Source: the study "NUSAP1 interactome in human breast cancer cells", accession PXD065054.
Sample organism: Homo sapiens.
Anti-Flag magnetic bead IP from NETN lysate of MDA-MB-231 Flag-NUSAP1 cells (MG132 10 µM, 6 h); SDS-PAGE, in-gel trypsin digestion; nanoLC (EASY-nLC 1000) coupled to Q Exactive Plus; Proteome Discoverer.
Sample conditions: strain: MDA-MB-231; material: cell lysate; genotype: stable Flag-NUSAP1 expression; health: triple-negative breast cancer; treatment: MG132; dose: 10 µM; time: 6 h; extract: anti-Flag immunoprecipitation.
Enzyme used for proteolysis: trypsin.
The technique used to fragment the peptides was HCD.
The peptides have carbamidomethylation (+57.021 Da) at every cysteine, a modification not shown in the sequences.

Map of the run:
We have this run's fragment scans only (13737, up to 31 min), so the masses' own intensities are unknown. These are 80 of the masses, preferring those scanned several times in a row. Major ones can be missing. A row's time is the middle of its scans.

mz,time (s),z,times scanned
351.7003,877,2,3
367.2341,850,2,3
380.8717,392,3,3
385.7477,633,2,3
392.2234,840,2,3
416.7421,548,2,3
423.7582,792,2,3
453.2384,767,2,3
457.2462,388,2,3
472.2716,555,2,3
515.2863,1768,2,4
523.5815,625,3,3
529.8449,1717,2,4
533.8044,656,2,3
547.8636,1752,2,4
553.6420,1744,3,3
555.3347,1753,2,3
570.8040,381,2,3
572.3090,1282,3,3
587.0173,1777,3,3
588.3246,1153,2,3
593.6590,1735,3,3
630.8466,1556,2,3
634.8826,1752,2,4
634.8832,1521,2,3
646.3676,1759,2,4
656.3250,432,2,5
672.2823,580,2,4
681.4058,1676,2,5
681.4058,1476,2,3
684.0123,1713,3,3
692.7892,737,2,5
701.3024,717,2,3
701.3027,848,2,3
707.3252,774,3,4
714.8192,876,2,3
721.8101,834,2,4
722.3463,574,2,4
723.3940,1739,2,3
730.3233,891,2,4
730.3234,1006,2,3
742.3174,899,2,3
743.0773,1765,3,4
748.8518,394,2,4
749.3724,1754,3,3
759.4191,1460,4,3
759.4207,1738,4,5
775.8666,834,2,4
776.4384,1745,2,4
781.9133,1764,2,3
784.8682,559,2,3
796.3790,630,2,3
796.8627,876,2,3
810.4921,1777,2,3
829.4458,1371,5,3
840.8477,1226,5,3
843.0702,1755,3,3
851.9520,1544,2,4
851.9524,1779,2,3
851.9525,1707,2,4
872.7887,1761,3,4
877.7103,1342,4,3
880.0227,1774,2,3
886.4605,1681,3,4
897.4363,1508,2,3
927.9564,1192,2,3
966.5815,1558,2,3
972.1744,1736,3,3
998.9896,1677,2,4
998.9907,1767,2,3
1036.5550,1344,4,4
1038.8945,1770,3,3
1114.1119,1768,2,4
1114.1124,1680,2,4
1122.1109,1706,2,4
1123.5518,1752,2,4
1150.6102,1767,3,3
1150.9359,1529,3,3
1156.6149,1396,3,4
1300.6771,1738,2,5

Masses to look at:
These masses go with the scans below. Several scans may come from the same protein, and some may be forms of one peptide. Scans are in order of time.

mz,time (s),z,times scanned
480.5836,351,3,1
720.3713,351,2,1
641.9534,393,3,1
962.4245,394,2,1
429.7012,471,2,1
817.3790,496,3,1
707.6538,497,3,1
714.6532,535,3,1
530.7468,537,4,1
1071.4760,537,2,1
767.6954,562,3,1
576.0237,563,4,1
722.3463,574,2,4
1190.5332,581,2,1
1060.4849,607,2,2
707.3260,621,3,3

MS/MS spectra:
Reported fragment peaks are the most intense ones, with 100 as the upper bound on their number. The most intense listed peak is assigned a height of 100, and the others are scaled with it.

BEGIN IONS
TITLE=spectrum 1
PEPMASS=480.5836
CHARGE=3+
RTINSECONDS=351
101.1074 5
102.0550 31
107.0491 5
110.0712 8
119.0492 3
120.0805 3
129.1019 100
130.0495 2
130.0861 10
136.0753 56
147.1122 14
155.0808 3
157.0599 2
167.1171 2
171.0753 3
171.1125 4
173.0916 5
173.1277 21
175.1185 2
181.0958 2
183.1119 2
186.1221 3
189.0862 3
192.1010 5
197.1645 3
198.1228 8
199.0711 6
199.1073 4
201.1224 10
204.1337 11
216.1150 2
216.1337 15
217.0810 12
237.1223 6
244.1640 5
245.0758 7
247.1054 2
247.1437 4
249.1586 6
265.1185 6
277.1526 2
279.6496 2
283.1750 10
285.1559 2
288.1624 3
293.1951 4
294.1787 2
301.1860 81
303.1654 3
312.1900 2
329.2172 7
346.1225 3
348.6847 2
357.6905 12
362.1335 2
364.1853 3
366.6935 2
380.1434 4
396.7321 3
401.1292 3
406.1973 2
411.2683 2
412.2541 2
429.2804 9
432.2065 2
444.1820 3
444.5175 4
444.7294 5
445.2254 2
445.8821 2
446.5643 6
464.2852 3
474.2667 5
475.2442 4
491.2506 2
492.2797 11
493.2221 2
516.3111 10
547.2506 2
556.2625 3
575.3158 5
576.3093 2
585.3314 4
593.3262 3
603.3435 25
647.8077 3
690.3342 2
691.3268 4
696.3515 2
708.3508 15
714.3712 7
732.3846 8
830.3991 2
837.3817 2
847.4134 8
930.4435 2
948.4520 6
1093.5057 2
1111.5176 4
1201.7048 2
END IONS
Annotation: 147.1122 y1, 204.1337 y2, 301.1860 y3, 429.2804 y4, 516.3111 y5, 603.3435 y6, 732.3846 y7, 366.6935 y7++, 847.4134 y8, 948.4520 y9, 1111.5176 y10, 556.2625 y10++, 216.1337 b2, 329.2172 b3, 492.2797 b4, 593.3262 b5, 708.3508 b6, 129.1019 y1-H2O, 130.0861 y1-NH3, 186.1221 y2-H2O, 283.1750 y3-H2O, 411.2683 y4-H2O, 412.2541 y4-NH3, 585.3314 y6-H2O, 714.3712 y7-H2O, 357.6905 y7-H2O++, 930.4435 y9-H2O, 1093.5057 y10-H2O, 647.8077 y12-NH3++, 198.1228 b2-H2O, 199.1073 b2-NH3, 312.1900 b3-NH3, 474.2667 b4-H2O, 575.3158 b5-H2O, 288.1624 b5-H2O++, 691.3268 b6-NH3, 101.1074 a1, 464.2852 a4, 155.0808 PG internal, 173.1277 SL-CO internal, 183.1119 SL-H2O internal, 189.0862 TD-CO internal, 199.0711 TD-H2O internal, 201.1224 SL internal, 217.0810 TD internal, 237.1223 YT-CO internal, 245.0758 DE internal, 247.1054 YT-H2O internal, 249.1586 LY-CO internal, 265.1185 YT internal, 277.1526 LY internal, 285.1559 SSK-H2O internal, 303.1654 SSK internal, 346.1225 TDE internal, 362.1335 YTD-H2O internal, 364.1853 SLY internal, 380.1434 YTD internal, 432.2065 ESSK internal, 102.0550 immonium E, 136.0753 immonium Y
Ranking:
  KSLYTDESSKPGK, confident

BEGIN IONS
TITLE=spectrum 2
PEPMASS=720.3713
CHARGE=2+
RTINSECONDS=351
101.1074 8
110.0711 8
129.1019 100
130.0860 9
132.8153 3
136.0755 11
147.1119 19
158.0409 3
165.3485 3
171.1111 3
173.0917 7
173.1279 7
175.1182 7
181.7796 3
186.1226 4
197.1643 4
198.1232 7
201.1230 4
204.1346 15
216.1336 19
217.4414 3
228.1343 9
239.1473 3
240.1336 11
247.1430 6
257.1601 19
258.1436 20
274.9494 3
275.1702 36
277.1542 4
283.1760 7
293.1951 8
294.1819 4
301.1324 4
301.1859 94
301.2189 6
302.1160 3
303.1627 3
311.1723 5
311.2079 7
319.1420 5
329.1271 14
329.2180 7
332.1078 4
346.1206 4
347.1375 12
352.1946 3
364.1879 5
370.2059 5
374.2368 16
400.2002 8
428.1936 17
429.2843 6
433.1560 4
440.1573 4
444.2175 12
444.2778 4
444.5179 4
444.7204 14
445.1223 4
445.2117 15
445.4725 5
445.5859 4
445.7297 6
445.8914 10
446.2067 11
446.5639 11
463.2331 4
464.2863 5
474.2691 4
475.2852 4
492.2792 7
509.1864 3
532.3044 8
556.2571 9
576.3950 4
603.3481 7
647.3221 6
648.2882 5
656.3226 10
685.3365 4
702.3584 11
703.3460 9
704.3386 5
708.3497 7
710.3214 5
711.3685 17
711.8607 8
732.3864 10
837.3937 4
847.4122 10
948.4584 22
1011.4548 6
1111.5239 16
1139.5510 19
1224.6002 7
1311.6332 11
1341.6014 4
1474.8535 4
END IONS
Same neutral mass as scan 1, in a different charge state and at about the same time. Shared peaks include scan 1's y3, y4, y6, y7, y8, y9, y10 and y10++.
Annotation: 147.1119 y1, 204.1346 y2, 301.1859 y3, 429.2843 y4, 603.3481 y6, 732.3864 y7, 847.4122 y8, 948.4584 y9, 1111.5239 y10, 556.2571 y10++, 1224.6002 y11, 1311.6332 y12, 656.3226 y12++, 216.1336 b2, 329.2180 b3, 492.2792 b4, 708.3497 b6, 837.3937 b7, 1011.4548 b9, 1139.5510 b10, 647.3221 b12++, 129.1019 y1-H2O, 130.0860 y1-NH3, 186.1226 y2-H2O, 283.1760 y3-H2O, 198.1232 b2-H2O, 311.2079 b3-H2O, 474.2691 b4-H2O, 101.1074 a1, 301.2189 a3, 464.2863 a4, 711.3685 precursor-H2O++, 711.8607 precursor-NH3++, 173.1279 SL-CO internal, 201.1230 SL internal, 277.1542 LY internal, 303.1627 SSK internal, 332.1078 DES internal, 346.1206 TDE internal, 364.1879 SLY internal, 370.2059 SKPG internal, 433.1560 TDES internal, 509.1864 YTDE internal, 136.0755 immonium Y
Ranking:
  KSLYTDESSKPGK, confident

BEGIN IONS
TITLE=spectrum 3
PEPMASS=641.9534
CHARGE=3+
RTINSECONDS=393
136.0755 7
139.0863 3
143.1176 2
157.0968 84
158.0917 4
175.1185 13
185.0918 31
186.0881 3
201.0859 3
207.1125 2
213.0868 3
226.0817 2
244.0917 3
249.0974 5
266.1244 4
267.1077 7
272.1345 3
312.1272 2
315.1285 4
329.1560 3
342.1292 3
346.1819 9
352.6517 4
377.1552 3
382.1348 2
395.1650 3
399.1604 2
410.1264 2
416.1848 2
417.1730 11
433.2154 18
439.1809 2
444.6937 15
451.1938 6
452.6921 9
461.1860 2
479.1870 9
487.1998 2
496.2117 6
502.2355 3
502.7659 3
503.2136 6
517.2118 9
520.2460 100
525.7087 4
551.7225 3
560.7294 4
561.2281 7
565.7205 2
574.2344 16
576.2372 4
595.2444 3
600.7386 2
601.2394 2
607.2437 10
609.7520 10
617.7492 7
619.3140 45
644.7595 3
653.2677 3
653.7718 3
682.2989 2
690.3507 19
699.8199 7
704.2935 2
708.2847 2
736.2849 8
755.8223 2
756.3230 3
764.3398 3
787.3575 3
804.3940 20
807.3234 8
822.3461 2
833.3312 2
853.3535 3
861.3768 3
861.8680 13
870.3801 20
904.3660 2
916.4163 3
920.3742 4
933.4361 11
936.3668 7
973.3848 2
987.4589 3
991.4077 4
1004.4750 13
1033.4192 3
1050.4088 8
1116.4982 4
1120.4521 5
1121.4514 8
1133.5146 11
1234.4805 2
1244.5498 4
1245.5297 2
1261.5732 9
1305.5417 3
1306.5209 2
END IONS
Annotation: 175.1185 y1, 346.1819 y3, 433.2154 y4, 520.2460 y5, 619.3140 y6, 690.3507 y7, 804.3940 y8, 933.4361 y9, 1004.4750 y10, 1133.5146 y11, 1261.5732 y12, 699.8199 y13++, 764.3398 y14++, 870.3801 y16++, 185.0918 b2, 920.3742 b8, 991.4077 b9, 496.2117 b9++, 1120.4521 b10, 560.7294 b10++, 617.7492 b11++, 1305.5417 b12, 653.2677 b12++, 158.0917 y1-NH3, 272.1345 y2-NH3, 329.1560 y3-NH3, 416.1848 y4-NH3, 502.2355 y5-H2O, 916.4163 y9-NH3, 1116.4982 y11-NH3, 1244.5498 y12-NH3, 755.8223 y14-NH3++, 861.3768 y16-H2O++, 861.8680 y16-NH3++, 487.1998 b9-H2O++, 551.7225 b10-H2O++, 644.7595 b12-NH3++, 157.0968 a2, 186.0881 NA internal, 201.0859 EA internal, 213.0868 PD internal, 226.0817 EN-H2O internal, 244.0917 EN internal, 249.0974 EH-H2O internal, 266.1244 HQ internal, 267.1077 EH internal, 315.1285 AEN internal, 342.1292 PDE internal, 377.1552 EHQ-H2O internal, 382.1348 DEH internal, 395.1650 EHQ internal, 439.1809 PPDE internal, 479.1870 PDEH internal, 576.2372 PPDEH internal, 607.2437 PDEHQ internal, 704.2935 PPDEHQ internal, 736.2849 PDEHQE internal, 653.7718 b12++ M+1, 756.3230 y14-NH3++ M+1
Ranking:
  SPPDEHQEAENAVSSGNR, confident

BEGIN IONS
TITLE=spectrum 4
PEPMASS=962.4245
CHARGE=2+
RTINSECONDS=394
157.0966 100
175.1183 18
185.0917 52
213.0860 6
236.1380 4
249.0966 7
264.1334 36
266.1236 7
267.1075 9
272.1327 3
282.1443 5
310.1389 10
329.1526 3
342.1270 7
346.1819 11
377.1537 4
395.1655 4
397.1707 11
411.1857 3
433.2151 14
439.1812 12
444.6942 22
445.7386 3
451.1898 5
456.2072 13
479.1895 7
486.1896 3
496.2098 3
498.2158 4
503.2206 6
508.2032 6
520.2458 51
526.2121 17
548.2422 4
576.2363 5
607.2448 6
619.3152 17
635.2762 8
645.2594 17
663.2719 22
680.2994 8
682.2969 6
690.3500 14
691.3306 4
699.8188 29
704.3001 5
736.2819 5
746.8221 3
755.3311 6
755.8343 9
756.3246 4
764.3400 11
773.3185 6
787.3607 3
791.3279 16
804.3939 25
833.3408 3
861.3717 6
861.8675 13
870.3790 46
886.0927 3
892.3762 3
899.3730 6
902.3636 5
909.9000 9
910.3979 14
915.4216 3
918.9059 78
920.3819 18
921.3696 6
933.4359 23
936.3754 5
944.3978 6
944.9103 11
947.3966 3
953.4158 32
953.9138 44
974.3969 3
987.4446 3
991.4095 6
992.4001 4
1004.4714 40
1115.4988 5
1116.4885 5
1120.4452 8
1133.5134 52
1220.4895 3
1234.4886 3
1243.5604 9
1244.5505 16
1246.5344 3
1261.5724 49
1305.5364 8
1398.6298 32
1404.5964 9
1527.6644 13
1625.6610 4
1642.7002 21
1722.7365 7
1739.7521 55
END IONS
Same neutral mass as scan 3, in a different charge state and at about the same time. The peaks in common include scan 3's y8, y9, y10, y11, y12, y13++, y14++ and y16++.
Annotation: 175.1183 y1, 346.1819 y3, 433.2151 y4, 520.2458 y5, 619.3152 y6, 690.3500 y7, 804.3939 y8, 933.4359 y9, 1004.4714 y10, 1133.5134 y11, 1261.5724 y12, 1398.6298 y13, 699.8188 y13++, 1527.6644 y14, 764.3400 y14++, 1642.7002 y15, 1739.7521 y16, 870.3790 y16++, 918.9059 y17++, 185.0917 b2, 282.1443 b3, 397.1707 b4, 526.2121 b5, 663.2719 b6, 791.3279 b7, 991.4095 b9, 496.2098 b9++, 1120.4452 b10, 1234.4886 b11, 1305.5364 b12, 1404.5964 b13, 272.1327 y2-NH3, 329.1526 y3-NH3, 503.2206 y5-NH3, 787.3607 y8-NH3, 915.4216 y9-H2O, 987.4446 y10-NH3, 1115.4988 y11-H2O, 1116.4885 y11-NH3, 1243.5604 y12-H2O, 1244.5505 y12-NH3, 755.3311 y14-H2O++, 755.8343 y14-NH3++, 1625.6610 y15-NH3, 1722.7365 y16-NH3, 861.3717 y16-H2O++, 861.8675 y16-NH3++, 909.9000 y17-H2O++, 910.3979 y17-NH3++, 264.1334 b3-H2O, 508.2032 b5-H2O, 645.2594 b6-H2O, 773.3185 b7-H2O, 902.3636 b8-H2O, 157.0966 a2, 498.2158 a5, 635.2762 a6, 953.4158 precursor-H2O++, 953.9138 precursor-NH3++, 213.0860 PD internal, 249.0966 EH-H2O internal, 266.1236 HQ internal, 267.1075 EH internal, 310.1389 PPD internal, 342.1270 PDE internal, 377.1537 EHQ-H2O internal, 395.1655 EHQ internal, 439.1812 PPDE internal, 479.1895 PDEH internal, 576.2363 PPDEH internal, 607.2448 PDEHQ internal, 704.3001 PPDEHQ internal, 736.2819 PDEHQE internal
Ranking:
  SPPDEHQEAENAVSSGNR, confident

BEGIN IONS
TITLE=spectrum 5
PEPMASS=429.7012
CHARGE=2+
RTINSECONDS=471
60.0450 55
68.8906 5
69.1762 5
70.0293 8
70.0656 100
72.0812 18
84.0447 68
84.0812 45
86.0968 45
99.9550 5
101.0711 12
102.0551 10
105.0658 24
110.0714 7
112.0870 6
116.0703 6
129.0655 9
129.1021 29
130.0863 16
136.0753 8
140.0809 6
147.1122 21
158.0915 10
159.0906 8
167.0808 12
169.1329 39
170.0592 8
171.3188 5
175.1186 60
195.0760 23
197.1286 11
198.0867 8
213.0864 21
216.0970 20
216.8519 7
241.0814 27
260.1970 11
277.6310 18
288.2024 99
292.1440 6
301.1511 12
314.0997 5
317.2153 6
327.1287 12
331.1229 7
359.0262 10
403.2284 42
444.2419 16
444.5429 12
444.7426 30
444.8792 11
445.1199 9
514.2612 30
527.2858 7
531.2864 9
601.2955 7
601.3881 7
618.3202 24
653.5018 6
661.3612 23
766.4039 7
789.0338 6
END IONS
Annotation: 175.1186 y1, 288.2024 y2, 403.2284 y3, 531.2864 y4, 618.3202 y5, 241.0814 b2, 158.0915 y1-NH3, 514.2612 y4-NH3, 601.2955 y5-NH3, 301.1511 y5-NH3++, 84.0447 a1, 213.0864 a2, 331.1229 SQD internal, 60.0450 immonium S, 86.0968 immonium L/I, 101.0711 immonium Q, 102.0551 immonium E, 112.0870 immonium R-NH3
Ranking:
  (-17.03)-QESQDLR, confident

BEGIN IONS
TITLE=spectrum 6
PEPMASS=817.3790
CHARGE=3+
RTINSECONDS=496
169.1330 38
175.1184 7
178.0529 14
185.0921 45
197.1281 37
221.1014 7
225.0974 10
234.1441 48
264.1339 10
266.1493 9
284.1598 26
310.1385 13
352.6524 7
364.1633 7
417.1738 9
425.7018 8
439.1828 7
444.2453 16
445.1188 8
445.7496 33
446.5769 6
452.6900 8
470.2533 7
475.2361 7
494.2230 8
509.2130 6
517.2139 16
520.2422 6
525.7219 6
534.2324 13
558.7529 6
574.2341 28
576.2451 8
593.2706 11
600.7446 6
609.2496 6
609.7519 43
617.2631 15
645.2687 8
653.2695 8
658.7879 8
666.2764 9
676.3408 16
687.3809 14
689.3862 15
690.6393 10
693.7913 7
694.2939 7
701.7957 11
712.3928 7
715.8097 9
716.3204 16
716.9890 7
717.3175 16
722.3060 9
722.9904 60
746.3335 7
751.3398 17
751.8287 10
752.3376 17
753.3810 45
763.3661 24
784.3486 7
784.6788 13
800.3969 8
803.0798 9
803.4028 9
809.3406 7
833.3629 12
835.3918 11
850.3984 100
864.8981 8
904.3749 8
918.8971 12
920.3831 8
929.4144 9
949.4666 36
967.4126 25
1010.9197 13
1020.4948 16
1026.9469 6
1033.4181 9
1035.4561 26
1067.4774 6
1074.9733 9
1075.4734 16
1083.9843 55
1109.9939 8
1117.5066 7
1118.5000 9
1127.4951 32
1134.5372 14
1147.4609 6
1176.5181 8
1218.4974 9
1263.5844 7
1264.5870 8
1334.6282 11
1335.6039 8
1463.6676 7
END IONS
Annotation: 234.1441 y2, 676.3408 y6, 763.3661 y7, 850.3984 y8, 425.7018 y8++, 949.4666 y9, 475.2361 y9++, 1020.4948 y10, 1134.5372 y11, 1263.5844 y12, 1334.6282 y13, 1463.6676 y14, 864.8981 y16++, 929.4144 y17++, 1035.4561 y19++, 1083.9843 y20++, 722.9904 y20+++, 1127.4951 y21++, 784.3486 y22+++, 197.1281 b2, 284.1598 b3, 494.2230 b9++, 558.7529 b10++, 658.7879 b12++, 715.8097 b13++, 746.3335 y7-NH3, 833.3629 y8-NH3, 1117.5066 y11-NH3, 1026.9469 y19-NH3++, 1074.9733 y20-H2O++, 1075.4734 y20-NH3++, 1118.5000 y21-H2O++, 266.1493 b3-H2O, 169.1330 a2, 185.0921 PS internal, 310.1385 PPD internal, 439.1828 PPDE internal, 784.6788 y22+++ M+1, 1264.5870 y12 M+1
Ranking:
  VPSPPDEHQEAENAVSSGNRDSK, confident

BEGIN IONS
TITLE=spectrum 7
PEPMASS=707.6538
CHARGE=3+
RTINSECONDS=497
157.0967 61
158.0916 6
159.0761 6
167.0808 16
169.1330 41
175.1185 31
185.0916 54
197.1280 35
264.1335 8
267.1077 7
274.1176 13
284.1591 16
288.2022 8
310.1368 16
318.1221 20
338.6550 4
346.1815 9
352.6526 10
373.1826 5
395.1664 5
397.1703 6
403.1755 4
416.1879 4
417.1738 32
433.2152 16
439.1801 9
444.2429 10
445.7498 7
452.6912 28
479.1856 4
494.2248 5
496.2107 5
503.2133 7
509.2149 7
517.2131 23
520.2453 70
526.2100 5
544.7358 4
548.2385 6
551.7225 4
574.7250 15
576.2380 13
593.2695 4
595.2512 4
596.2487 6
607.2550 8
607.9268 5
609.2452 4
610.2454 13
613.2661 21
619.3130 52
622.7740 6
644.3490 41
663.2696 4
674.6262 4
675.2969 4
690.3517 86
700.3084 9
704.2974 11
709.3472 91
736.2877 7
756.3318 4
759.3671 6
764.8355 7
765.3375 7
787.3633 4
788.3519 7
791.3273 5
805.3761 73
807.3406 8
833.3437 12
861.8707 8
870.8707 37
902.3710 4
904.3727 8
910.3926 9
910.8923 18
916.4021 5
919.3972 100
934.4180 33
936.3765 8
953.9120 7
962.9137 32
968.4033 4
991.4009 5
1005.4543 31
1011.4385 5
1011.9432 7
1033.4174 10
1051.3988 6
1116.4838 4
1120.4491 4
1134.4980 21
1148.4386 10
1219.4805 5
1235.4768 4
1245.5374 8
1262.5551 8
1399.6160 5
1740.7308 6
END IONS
Against scan 3, this peptide measures about 197.10 Da heavier. Shared peaks include scan 3's y1, y3, y4, y5, y6 and y7.
Annotation: 175.1185 y1, 346.1815 y3, 433.2152 y4, 520.2453 y5, 619.3130 y6, 690.3517 y7, 805.3761 y8, 934.4180 y9, 1005.4543 y10, 1134.4980 y11, 1262.5551 y12, 1399.6160 y13, 700.3084 y13++, 764.8355 y14++, 1740.7308 y16, 870.8707 y16++, 919.3972 y17++, 613.2661 y17+++, 962.9137 y18++, 1011.4385 y19++, 674.6262 y19+++, 197.1280 b2, 284.1591 b3, 494.2248 b9++, 1116.4838 b10, 158.0916 y1-NH3, 416.1879 y4-NH3, 503.2133 y5-NH3, 787.3633 y8-H2O, 788.3519 y8-NH3, 916.4021 y9-H2O, 1245.5374 y12-NH3, 622.7740 y12-H2O++, 861.8707 y16-H2O++, 910.3926 y17-H2O++, 910.8923 y17-NH3++, 953.9120 y18-H2O++, 169.1330 a2, 157.0967 PS-CO internal, 167.0808 PS-H2O internal, 185.0916 PS internal, 267.1077 EH internal, 310.1368 PPD internal, 395.1664 EHQ internal, 397.1703 SPPD internal, 439.1801 PPDE internal, 479.1856 PDEH internal, 576.2380 PPDEH internal, 704.2974 PPDEHQ internal, 736.2877 PDEHQE internal, 765.3375 y14++ M+1, 1011.9432 y19++ M+1
Ranking:
  VPSPPDEHQEAEN(+0.98)AVSSGNR, confident

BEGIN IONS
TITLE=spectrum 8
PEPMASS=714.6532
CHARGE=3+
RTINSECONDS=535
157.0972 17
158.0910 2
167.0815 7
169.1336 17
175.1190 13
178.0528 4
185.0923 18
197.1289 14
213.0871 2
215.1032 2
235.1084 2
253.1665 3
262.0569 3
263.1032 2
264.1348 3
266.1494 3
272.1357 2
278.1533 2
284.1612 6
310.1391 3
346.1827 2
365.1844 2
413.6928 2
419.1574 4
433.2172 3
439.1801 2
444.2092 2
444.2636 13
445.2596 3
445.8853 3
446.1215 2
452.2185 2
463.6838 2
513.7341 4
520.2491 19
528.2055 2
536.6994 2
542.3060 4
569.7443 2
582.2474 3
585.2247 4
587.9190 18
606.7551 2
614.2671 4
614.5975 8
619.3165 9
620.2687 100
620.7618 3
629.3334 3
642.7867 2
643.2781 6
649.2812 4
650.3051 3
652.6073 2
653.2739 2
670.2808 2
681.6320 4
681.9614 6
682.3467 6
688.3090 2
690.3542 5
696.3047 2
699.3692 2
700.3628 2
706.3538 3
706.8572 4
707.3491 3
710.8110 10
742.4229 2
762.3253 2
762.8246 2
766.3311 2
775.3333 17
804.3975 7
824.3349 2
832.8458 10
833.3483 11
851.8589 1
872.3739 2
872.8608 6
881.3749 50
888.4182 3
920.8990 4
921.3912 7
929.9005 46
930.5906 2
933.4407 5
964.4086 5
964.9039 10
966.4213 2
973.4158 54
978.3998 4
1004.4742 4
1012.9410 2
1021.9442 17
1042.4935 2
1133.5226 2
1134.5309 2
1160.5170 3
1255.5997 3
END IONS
Relative to scan 7, this peptide measures about 21.00 Da heavier. Shared peaks include scan 7's b2, b3, y1, y3, y4, y5, y6 and y7. Moved by the same mass, divided by the ion's charge: scan 7's y13++ to 710.8110, y14++ to 775.3333, y16++ to 881.3749, y17++ to 929.9005, y17+++ to 620.2687.
Annotation: 175.1190 y1, 346.1827 y3, 433.2172 y4, 520.2491 y5, 619.3165 y6, 690.3542 y7, 804.3975 y8, 933.4407 y9, 1004.4742 y10, 710.8110 y13++, 775.3333 y14++, 832.8458 y15++, 881.3749 y16++, 929.9005 y17++, 620.2687 y17+++, 973.4158 y18++, 649.2812 y18+++, 1021.9442 y19++, 681.6320 y19+++, 197.1289 b2, 284.1612 b3, 569.7443 b10++, 762.3253 b14++, 158.0910 y1-NH3, 272.1357 y2-NH3, 766.3311 y14-H2O++, 824.3349 y15-NH3++, 872.3739 y16-H2O++, 872.8608 y16-NH3++, 920.8990 y17-H2O++, 921.3912 y17-NH3++, 964.4086 y18-H2O++, 964.9039 y18-NH3++, 1012.9410 y19-H2O++, 266.1494 b3-H2O, 169.1336 a2, 157.0972 PS-CO internal, 167.0815 PS-H2O internal, 185.0923 PS internal, 213.0871 PD internal, 310.1391 PPD internal, 439.1801 PPDE internal, 681.9614 y19+++ M+1, 762.8246 b14++ M+1, 833.3483 y15++ M+1
Ranking:
  VPSPPDEHQEAENAVSSGNR plus a sodium ion in place of a proton (+21.982 Da), site not determined, fairly confident

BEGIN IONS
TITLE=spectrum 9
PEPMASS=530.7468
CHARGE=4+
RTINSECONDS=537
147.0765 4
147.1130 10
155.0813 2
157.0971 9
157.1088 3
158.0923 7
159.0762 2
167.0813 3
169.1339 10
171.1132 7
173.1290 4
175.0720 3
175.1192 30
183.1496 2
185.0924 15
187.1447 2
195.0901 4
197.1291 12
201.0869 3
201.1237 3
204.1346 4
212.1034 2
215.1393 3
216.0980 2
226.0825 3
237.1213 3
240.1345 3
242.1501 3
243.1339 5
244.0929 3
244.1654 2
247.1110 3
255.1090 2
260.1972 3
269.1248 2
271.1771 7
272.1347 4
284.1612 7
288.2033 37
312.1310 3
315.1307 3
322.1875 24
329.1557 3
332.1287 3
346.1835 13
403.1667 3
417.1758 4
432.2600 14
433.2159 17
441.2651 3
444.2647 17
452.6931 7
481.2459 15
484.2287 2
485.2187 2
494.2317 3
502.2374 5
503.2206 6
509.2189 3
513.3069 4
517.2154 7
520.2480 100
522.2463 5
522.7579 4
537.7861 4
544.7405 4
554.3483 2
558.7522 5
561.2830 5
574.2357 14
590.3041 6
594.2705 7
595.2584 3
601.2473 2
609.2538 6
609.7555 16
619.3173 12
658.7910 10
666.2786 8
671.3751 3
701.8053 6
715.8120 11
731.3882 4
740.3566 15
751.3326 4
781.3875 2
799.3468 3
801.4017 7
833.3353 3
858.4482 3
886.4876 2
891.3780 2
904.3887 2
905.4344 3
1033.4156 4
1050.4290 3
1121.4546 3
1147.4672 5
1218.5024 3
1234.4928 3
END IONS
Against scan 7, this peptide measures about 0.98 Da lighter. Shared peaks include scan 7's b2, b3, b9++, y1, y3, y4, y5 and y6.
Annotation: 175.1192 y1, 346.1835 y3, 433.2159 y4, 520.2480 y5, 619.3173 y6, 197.1291 b2, 284.1612 b3, 494.2317 b9++, 558.7522 b10++, 594.2705 b11++, 658.7910 b12++, 715.8120 b13++, 751.3326 b14++, 157.1088 y1-H2O, 158.0923 y1-NH3, 272.1347 y2-NH3, 329.1557 y3-NH3, 502.2374 y5-H2O, 503.2206 y5-NH3, 169.1339 a2, 315.1307 AEN internal
Ranking:
  VPSPPDEHQEAENAVSSGNR, confident

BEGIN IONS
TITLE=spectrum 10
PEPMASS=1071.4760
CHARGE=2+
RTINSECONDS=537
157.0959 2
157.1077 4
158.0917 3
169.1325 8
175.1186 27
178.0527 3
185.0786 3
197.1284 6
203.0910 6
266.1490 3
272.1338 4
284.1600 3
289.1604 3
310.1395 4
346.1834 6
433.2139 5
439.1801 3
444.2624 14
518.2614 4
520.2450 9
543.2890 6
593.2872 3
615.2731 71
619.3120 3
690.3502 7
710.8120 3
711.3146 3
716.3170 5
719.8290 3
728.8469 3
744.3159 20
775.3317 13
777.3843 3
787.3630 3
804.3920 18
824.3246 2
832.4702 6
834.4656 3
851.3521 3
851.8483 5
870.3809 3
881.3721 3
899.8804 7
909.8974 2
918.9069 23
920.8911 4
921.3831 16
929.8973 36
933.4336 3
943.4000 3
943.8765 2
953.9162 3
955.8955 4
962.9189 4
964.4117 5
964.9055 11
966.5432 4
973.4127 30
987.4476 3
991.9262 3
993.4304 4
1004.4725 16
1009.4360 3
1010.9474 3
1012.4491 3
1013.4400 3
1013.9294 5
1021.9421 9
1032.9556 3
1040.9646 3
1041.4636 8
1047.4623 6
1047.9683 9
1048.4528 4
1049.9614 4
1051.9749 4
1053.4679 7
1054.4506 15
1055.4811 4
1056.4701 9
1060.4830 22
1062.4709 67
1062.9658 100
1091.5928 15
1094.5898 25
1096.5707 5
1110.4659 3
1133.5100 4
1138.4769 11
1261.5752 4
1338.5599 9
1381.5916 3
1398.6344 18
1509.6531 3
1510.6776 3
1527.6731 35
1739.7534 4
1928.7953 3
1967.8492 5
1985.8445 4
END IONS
Annotation: -
Ranking: no peptide assigned

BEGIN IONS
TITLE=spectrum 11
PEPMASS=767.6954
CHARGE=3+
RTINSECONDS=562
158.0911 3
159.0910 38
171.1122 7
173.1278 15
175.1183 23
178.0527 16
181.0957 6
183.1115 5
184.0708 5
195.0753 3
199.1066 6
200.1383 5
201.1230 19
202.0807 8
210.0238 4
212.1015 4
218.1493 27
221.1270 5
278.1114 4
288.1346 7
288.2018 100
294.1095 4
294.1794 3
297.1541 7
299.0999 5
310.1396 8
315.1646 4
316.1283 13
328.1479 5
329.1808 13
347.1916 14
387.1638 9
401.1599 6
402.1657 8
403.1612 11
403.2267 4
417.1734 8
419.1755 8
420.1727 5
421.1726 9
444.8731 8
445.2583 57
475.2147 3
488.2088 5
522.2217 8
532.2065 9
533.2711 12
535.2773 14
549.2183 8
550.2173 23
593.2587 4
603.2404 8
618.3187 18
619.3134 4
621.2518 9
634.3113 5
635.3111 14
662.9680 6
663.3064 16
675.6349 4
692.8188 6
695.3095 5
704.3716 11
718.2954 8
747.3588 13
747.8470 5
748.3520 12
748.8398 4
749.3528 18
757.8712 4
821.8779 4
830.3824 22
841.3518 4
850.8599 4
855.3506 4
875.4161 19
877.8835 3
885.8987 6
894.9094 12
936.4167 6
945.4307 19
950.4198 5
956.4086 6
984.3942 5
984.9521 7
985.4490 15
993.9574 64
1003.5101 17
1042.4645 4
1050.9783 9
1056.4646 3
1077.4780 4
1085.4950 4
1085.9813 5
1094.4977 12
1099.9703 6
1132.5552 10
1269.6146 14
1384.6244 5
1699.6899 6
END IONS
Against scan 5, the neutral mass is about 1442.68 Da heavier. Recurring here: scan 5's y1, y2, y3 and y5.
Annotation: 175.1183 y1, 288.2018 y2, 403.2267 y3, 618.3187 y5, 747.3588 y6, 875.4161 y7, 1003.5101 y8, 1132.5552 y9, 1269.6146 y10, 635.3111 y10++, 1384.6244 y11, 692.8188 y11++, 830.3824 y13++, 894.9094 y14++, 945.4307 y15++, 993.9574 y16++, 1050.9783 y17++, 1094.4977 y18++, 201.1230 b2, 315.1646 b3, 885.8987 b15++, 158.0911 y1-NH3, 747.8470 y12-H2O++, 821.8779 y13-NH3++, 936.4167 y15-H2O++, 984.9521 y16-H2O++, 985.4490 y16-NH3++, 1042.4645 y17-NH3++, 1085.4950 y18-H2O++, 1085.9813 y18-NH3++, 183.1115 b2-H2O, 297.1541 b3-H2O, 173.1278 a2, 171.1122 PT-CO internal, 181.0957 PT-H2O internal, 184.0708 SN-H2O internal, 199.1066 PT internal, 202.0807 SN internal, 212.1015 NP internal, 310.1396 PTE-H2O internal, 328.1479 PTE internal, 475.2147 PTEF internal
Ranking:
  ISNPTEFQN(+0.98)HEKQESQDLR, confident

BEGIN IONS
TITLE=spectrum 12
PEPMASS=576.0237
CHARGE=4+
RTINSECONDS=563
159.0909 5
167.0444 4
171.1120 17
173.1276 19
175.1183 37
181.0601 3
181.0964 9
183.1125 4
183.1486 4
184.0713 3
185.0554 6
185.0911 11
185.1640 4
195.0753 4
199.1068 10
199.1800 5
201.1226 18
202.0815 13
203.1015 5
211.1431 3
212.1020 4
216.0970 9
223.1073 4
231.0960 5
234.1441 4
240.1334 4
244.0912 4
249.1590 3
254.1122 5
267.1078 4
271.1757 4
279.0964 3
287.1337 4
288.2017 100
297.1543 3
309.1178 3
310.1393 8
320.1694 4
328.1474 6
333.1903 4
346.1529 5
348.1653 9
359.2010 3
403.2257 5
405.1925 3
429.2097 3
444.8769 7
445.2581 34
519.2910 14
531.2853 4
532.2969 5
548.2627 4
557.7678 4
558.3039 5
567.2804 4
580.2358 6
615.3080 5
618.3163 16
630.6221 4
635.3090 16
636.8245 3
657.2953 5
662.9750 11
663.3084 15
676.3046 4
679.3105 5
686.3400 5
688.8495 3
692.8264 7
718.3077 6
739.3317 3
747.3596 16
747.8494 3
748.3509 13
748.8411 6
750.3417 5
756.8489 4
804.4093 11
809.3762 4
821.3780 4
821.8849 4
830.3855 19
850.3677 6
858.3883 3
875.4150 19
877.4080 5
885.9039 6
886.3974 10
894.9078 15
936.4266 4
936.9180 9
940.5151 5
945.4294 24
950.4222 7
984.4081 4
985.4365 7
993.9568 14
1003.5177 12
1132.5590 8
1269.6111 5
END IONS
Same neutral mass as scan 11, in a different charge state and at about the same time. Shared peaks include that scan's y9, y10, y10++, y11++, y13++, y14++, y15++ and y16++.
Annotation: 175.1183 y1, 288.2017 y2, 403.2257 y3, 531.2853 y4, 618.3163 y5, 747.3596 y6, 875.4150 y7, 1003.5177 y8, 1132.5590 y9, 1269.6111 y10, 635.3090 y10++, 692.8264 y11++, 756.8489 y12++, 830.3855 y13++, 894.9078 y14++, 945.4294 y15++, 630.6221 y15+++, 993.9568 y16++, 662.9750 y16+++, 201.1226 b2, 885.9039 b15++, 271.1757 y2-NH3, 858.3883 y7-NH3, 429.2097 y7-H2O++, 747.8494 y12-H2O++, 821.3780 y13-H2O++, 886.3974 y14-NH3++, 936.4266 y15-H2O++, 936.9180 y15-NH3++, 985.4365 y16-NH3++, 183.1125 b2-H2O, 297.1543 b3-H2O, 173.1276 a2, 171.1120 PT-CO internal, 181.0964 PT-H2O internal, 184.0713 SN-H2O internal, 199.1068 PT internal, 202.0815 SN internal, 203.1015 TE-CO internal, 212.1020 NP internal, 216.0970 SQ internal, 231.0960 TE internal, 244.0912 QN(+0.98) internal, 267.1078 HE internal, 310.1393 PTE-H2O internal, 328.1474 PTE internal, 663.3084 y16+++ M+1, 821.8849 y13-H2O++ M+1
Ranking:
  ISNPTEFQN(+0.98)HEKQESQDLR, fairly confident

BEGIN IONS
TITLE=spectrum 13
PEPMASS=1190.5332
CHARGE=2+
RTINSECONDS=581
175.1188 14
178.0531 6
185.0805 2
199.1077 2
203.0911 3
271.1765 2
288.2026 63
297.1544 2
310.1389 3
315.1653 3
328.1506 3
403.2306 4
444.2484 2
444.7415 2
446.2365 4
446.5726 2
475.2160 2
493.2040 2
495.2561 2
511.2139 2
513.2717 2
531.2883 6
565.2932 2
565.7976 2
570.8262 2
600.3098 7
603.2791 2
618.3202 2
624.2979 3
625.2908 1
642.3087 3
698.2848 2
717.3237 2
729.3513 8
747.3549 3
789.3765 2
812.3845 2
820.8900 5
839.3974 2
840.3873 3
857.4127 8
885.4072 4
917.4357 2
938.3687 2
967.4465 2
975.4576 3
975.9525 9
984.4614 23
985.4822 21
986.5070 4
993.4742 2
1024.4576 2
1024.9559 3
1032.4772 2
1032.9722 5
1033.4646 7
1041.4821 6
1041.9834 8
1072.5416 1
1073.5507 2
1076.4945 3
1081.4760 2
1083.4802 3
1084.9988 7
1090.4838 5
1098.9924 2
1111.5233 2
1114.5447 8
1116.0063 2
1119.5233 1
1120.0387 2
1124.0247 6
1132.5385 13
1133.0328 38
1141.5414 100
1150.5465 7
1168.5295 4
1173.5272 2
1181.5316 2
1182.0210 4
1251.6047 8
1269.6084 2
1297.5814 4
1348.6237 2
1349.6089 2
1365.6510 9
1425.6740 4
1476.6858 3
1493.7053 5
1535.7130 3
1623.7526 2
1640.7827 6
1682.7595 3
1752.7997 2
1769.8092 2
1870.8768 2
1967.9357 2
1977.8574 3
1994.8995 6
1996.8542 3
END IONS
Relative to scan 12, this peptide measures about 78.99 Da heavier. The peaks in common include that scan's y1, y2, y3 and y4. Shifted by that mass, divided by the ion's charge: scan 12's y16++ to 1033.4646.
Annotation: 175.1188 y1, 288.2026 y2, 403.2306 y3, 531.2883 y4, 698.2848 y5, 1083.4802 y8, 1033.4646 y16++, 1090.4838 y17++, 315.1653 b3, 513.2717 b5, 642.3087 b6, 789.3765 b7, 917.4357 b8, 1168.5295 b10, 1297.5814 b11, 1425.6740 b12, 1682.7595 b14, 271.1765 y2-NH3, 600.3098 y5-H3PO4, 729.3513 y6-H3PO4, 857.4127 y7-H3PO4, 938.3687 y7-NH3, 1114.5447 y9-H3PO4, 1251.6047 y10-H3PO4, 1365.6510 y11-H3PO4, 1493.7053 y12-H3PO4, 747.3549 y12-H3PO4++, 1640.7827 y13-H3PO4, 820.8900 y13-H3PO4++, 1769.8092 y14-H3PO4, 885.4072 y14-H3PO4++, 1870.8768 y15-H3PO4, 1967.9357 y16-H3PO4, 984.4614 y16-H3PO4++, 1024.4576 y16-H2O++, 1041.4821 y17-H3PO4++, 1081.4760 y17-H2O++, 1084.9988 y18-H3PO4++, 297.1544 b3-H2O, 495.2561 b5-H2O, 624.2979 b6-H2O, 625.2908 b6-NH3, 1535.7130 b13-H2O, 1994.8995 b17-H3PO4, 1141.5414 precursor-H3PO4++, 1181.5316 precursor-H2O++, 1182.0210 precursor-NH3++, 199.1077 PT internal, 310.1389 PTE-H2O internal, 328.1506 PTE internal, 475.2160 PTEF internal, 603.2791 PTEFQ internal, 717.3237 PTEFQN internal, 1024.9559 y16-H2O++ M+1, 1041.9834 y17-H3PO4++ M+1
Ranking:
  ISNPTEFQNHEKQES(+79.97)QDLR, confident

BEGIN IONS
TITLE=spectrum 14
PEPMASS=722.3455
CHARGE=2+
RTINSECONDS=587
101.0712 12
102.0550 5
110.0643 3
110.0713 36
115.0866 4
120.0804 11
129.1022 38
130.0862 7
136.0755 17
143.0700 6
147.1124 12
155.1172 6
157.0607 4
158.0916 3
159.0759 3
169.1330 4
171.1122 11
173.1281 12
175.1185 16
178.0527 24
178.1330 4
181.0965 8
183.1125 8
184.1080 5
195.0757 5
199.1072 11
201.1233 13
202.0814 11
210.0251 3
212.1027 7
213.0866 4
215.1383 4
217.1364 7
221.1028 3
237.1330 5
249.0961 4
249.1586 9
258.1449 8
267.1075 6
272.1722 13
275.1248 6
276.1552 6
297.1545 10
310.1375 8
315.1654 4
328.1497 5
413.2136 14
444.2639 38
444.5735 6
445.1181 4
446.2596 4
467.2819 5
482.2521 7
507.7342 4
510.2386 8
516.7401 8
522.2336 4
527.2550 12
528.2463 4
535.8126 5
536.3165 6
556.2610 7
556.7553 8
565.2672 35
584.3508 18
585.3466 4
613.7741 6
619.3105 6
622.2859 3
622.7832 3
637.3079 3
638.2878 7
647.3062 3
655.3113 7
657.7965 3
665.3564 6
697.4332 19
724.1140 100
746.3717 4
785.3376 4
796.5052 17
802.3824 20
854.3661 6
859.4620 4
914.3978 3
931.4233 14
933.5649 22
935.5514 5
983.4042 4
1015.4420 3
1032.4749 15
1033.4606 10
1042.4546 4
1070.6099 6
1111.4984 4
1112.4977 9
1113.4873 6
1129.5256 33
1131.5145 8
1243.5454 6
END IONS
Against scan 11, the neutral mass is about 857.39 Da lighter. The peaks in common include that scan's b2 and b3. Moved by the same mass, divided by the ion's charge: scan 11's y15++ to 516.7401 (y8++ here), y16++ to 565.2672 (y9++ here), y17++ to 622.2859 (y10++ here).
Annotation: 147.1124 y1, 276.1552 y2, 413.2136 y3, 527.2550 y4, 655.3113 y5, 802.3824 y6, 931.4233 y7, 1032.4749 y8, 516.7401 y8++, 1129.5256 y9, 565.2672 y9++, 622.2859 y10++, 201.1233 b2, 315.1654 b3, 129.1022 y1-H2O, 130.0862 y1-NH3, 258.1449 y2-H2O, 637.3079 y5-H2O, 638.2878 y5-NH3, 914.3978 y7-NH3, 1015.4420 y8-NH3, 507.7342 y8-H2O++, 1112.4977 y9-NH3, 556.2610 y9-H2O++, 556.7553 y9-NH3++, 613.7741 y10-NH3++, 183.1125 b2-H2O, 297.1545 b3-H2O, 173.1281 a2, 310.1375 PTE-H2O internal, 328.1497 PTE internal, 101.0712 immonium Q, 102.0550 immonium E, 110.0713 immonium H, 120.0804 immonium F, 622.7832 y10++ M+1
Ranking:
  ISNPTEFQNHEK, confident

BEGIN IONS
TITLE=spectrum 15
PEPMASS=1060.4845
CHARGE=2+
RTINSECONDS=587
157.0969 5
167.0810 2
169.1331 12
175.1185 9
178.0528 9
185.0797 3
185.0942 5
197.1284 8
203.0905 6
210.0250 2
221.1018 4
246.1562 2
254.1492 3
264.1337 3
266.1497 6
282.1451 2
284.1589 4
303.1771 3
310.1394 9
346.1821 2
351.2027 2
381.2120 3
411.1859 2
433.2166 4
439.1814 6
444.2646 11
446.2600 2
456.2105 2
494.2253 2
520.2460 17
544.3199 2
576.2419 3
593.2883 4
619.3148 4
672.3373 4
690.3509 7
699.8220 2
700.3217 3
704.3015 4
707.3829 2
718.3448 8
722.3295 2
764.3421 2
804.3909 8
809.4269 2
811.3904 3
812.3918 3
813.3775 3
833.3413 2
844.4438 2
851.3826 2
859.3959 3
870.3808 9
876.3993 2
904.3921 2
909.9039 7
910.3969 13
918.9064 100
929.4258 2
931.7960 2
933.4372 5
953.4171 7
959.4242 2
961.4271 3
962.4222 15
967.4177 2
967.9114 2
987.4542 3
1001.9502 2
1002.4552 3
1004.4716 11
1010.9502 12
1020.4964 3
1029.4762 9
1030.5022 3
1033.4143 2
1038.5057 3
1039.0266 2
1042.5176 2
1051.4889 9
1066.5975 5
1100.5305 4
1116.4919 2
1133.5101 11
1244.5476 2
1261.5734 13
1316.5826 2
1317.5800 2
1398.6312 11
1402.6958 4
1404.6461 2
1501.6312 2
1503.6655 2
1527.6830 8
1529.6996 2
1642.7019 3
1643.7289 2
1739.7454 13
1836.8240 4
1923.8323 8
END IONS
The same neutral mass as scan 9, in a different charge state. The peaks in common include that scan's b2, b3, y1, y3, y4, y5 and y6.
Annotation: 175.1185 y1, 346.1821 y3, 433.2166 y4, 520.2460 y5, 619.3148 y6, 690.3509 y7, 804.3909 y8, 933.4372 y9, 1004.4716 y10, 1133.5101 y11, 1261.5734 y12, 1398.6312 y13, 699.8220 y13++, 1527.6830 y14, 764.3421 y14++, 1642.7019 y15, 1739.7454 y16, 870.3808 y16++, 1836.8240 y17, 918.9064 y17++, 1923.8323 y18, 962.4222 y18++, 1010.9502 y19++, 197.1284 b2, 284.1589 b3, 381.2120 b4, 593.2883 b6, 722.3295 b7, 859.3959 b8, 987.4542 b9, 1116.4919 b10, 1316.5826 b12, 672.3373 y7-H2O, 494.2253 y10-NH3++, 1244.5476 y12-NH3, 909.9039 y17-H2O++, 910.3969 y17-NH3++, 953.4171 y18-H2O++, 1001.9502 y19-H2O++, 266.1497 b3-H2O, 169.1331 a2, 1051.4889 precursor-H2O++, 264.1337 PSP-H2O internal, 282.1451 PSP internal, 310.1394 PPD internal, 439.1814 PPDE internal, 576.2419 PPDEH internal, 704.3015 PPDEHQ internal, 700.3217 y13++ M+1, 1002.4552 y19-H2O++ M+1, 1317.5800 b12 M+1
Ranking:
  VPSPPDEHQEAENAVSSGNR, confident

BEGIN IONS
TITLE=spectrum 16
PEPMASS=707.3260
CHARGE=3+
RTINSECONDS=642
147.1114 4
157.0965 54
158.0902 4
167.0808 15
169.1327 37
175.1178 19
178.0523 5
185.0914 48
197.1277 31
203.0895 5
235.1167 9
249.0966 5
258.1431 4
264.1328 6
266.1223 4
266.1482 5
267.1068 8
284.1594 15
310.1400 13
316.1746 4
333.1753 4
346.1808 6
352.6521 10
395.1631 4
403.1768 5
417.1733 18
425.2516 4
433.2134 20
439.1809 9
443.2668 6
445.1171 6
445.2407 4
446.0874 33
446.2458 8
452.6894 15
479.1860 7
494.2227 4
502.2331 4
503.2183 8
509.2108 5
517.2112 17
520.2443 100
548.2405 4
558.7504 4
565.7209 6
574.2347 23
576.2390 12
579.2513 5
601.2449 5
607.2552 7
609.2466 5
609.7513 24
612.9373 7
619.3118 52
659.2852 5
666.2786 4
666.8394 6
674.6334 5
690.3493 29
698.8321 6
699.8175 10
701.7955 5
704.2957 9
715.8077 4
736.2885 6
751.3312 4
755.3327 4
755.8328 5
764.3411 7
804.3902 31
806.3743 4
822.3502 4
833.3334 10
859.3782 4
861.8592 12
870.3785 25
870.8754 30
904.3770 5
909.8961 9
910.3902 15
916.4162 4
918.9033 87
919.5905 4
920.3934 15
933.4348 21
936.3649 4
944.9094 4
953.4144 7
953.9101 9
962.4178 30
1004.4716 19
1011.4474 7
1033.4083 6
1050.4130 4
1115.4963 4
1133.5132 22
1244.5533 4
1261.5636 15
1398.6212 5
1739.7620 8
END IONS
The same neutral mass as scan 15, at another charge. The peaks in common include scan 15's y12, y13, y13++, y14++, y16, y16++, y17++ and y18++.
Annotation: 175.1178 y1, 346.1808 y3, 433.2134 y4, 520.2443 y5, 619.3118 y6, 690.3493 y7, 804.3902 y8, 933.4348 y9, 1004.4716 y10, 1133.5132 y11, 1261.5636 y12, 1398.6212 y13, 699.8175 y13++, 764.3411 y14++, 1739.7620 y16, 870.3785 y16++, 918.9033 y17++, 612.9373 y17+++, 962.4178 y18++, 197.1277 b2, 284.1594 b3, 494.2227 b9++, 558.7504 b10++, 715.8077 b13++, 751.3312 b14++, 158.0902 y1-NH3, 502.2331 y5-H2O, 503.2183 y5-NH3, 1115.4963 y11-H2O, 1244.5533 y12-NH3, 755.3327 y14-H2O++, 755.8328 y14-NH3++, 861.8592 y16-NH3++, 909.8961 y17-H2O++, 910.3902 y17-NH3++, 953.4144 y18-H2O++, 953.9101 y18-NH3++, 266.1482 b3-H2O, 169.1327 a2, 157.0965 PS-CO internal, 167.0808 PS-H2O internal, 185.0914 PS internal, 249.0966 EH-H2O internal, 258.1431 AVS internal, 266.1223 HQ internal, 267.1068 EH internal, 310.1400 PPD internal, 395.1631 EHQ internal, 439.1809 PPDE internal, 479.1860 PDEH internal, 576.2390 PPDEH internal, 704.2957 PPDEHQ internal, 736.2885 PDEHQE internal, 870.8754 y16++ M+1
Ranking:
  VPSPPDEHQEAENAVSSGNR, confident

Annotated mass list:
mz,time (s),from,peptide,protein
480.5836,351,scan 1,KSLYTDESSKPGK,NUSAP1
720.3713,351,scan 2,KSLYTDESSKPGK,NUSAP1
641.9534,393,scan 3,SPPDEHQEAENAVSSGNR,NUSAP1
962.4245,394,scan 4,SPPDEHQEAENAVSSGNR,NUSAP1
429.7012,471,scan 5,(-17.03)-QESQDLR,NUSAP1
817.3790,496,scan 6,VPSPPDEHQEAENAVSSGNRDSK,NUSAP1
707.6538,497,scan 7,VPSPPDEHQEAEN(+0.98)AVSSGNR,NUSAP1
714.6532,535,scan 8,"VPSPPDEHQEAENAVSSGNR, carrying a sodium ion in place of a proton (+21.982 Da) at an undetermined site",NUSAP1
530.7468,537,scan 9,VPSPPDEHQEAENAVSSGNR,NUSAP1
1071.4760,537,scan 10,unlabelled,-
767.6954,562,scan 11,ISNPTEFQN(+0.98)HEKQESQDLR,NUSAP1
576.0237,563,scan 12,ISNPTEFQN(+0.98)HEKQESQDLR,NUSAP1
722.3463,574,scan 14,ISNPTEFQNHEK,NUSAP1
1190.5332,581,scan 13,ISNPTEFQNHEKQES(+79.97)QDLR,NUSAP1
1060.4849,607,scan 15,VPSPPDEHQEAENAVSSGNR,NUSAP1
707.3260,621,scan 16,VPSPPDEHQEAENAVSSGNR,NUSAP1

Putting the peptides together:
- Scans 1, 2, 3, 4, 5, 6, 7, 8, 9, 11, 12, 13, 14, 15 and 16: 7 peptides of Nucleolar and spindle-associated protein 1 (NUSAP1, Q9BXS6). These scans cover residues 110-128, 133-155 and 162-174 of its 441 residues.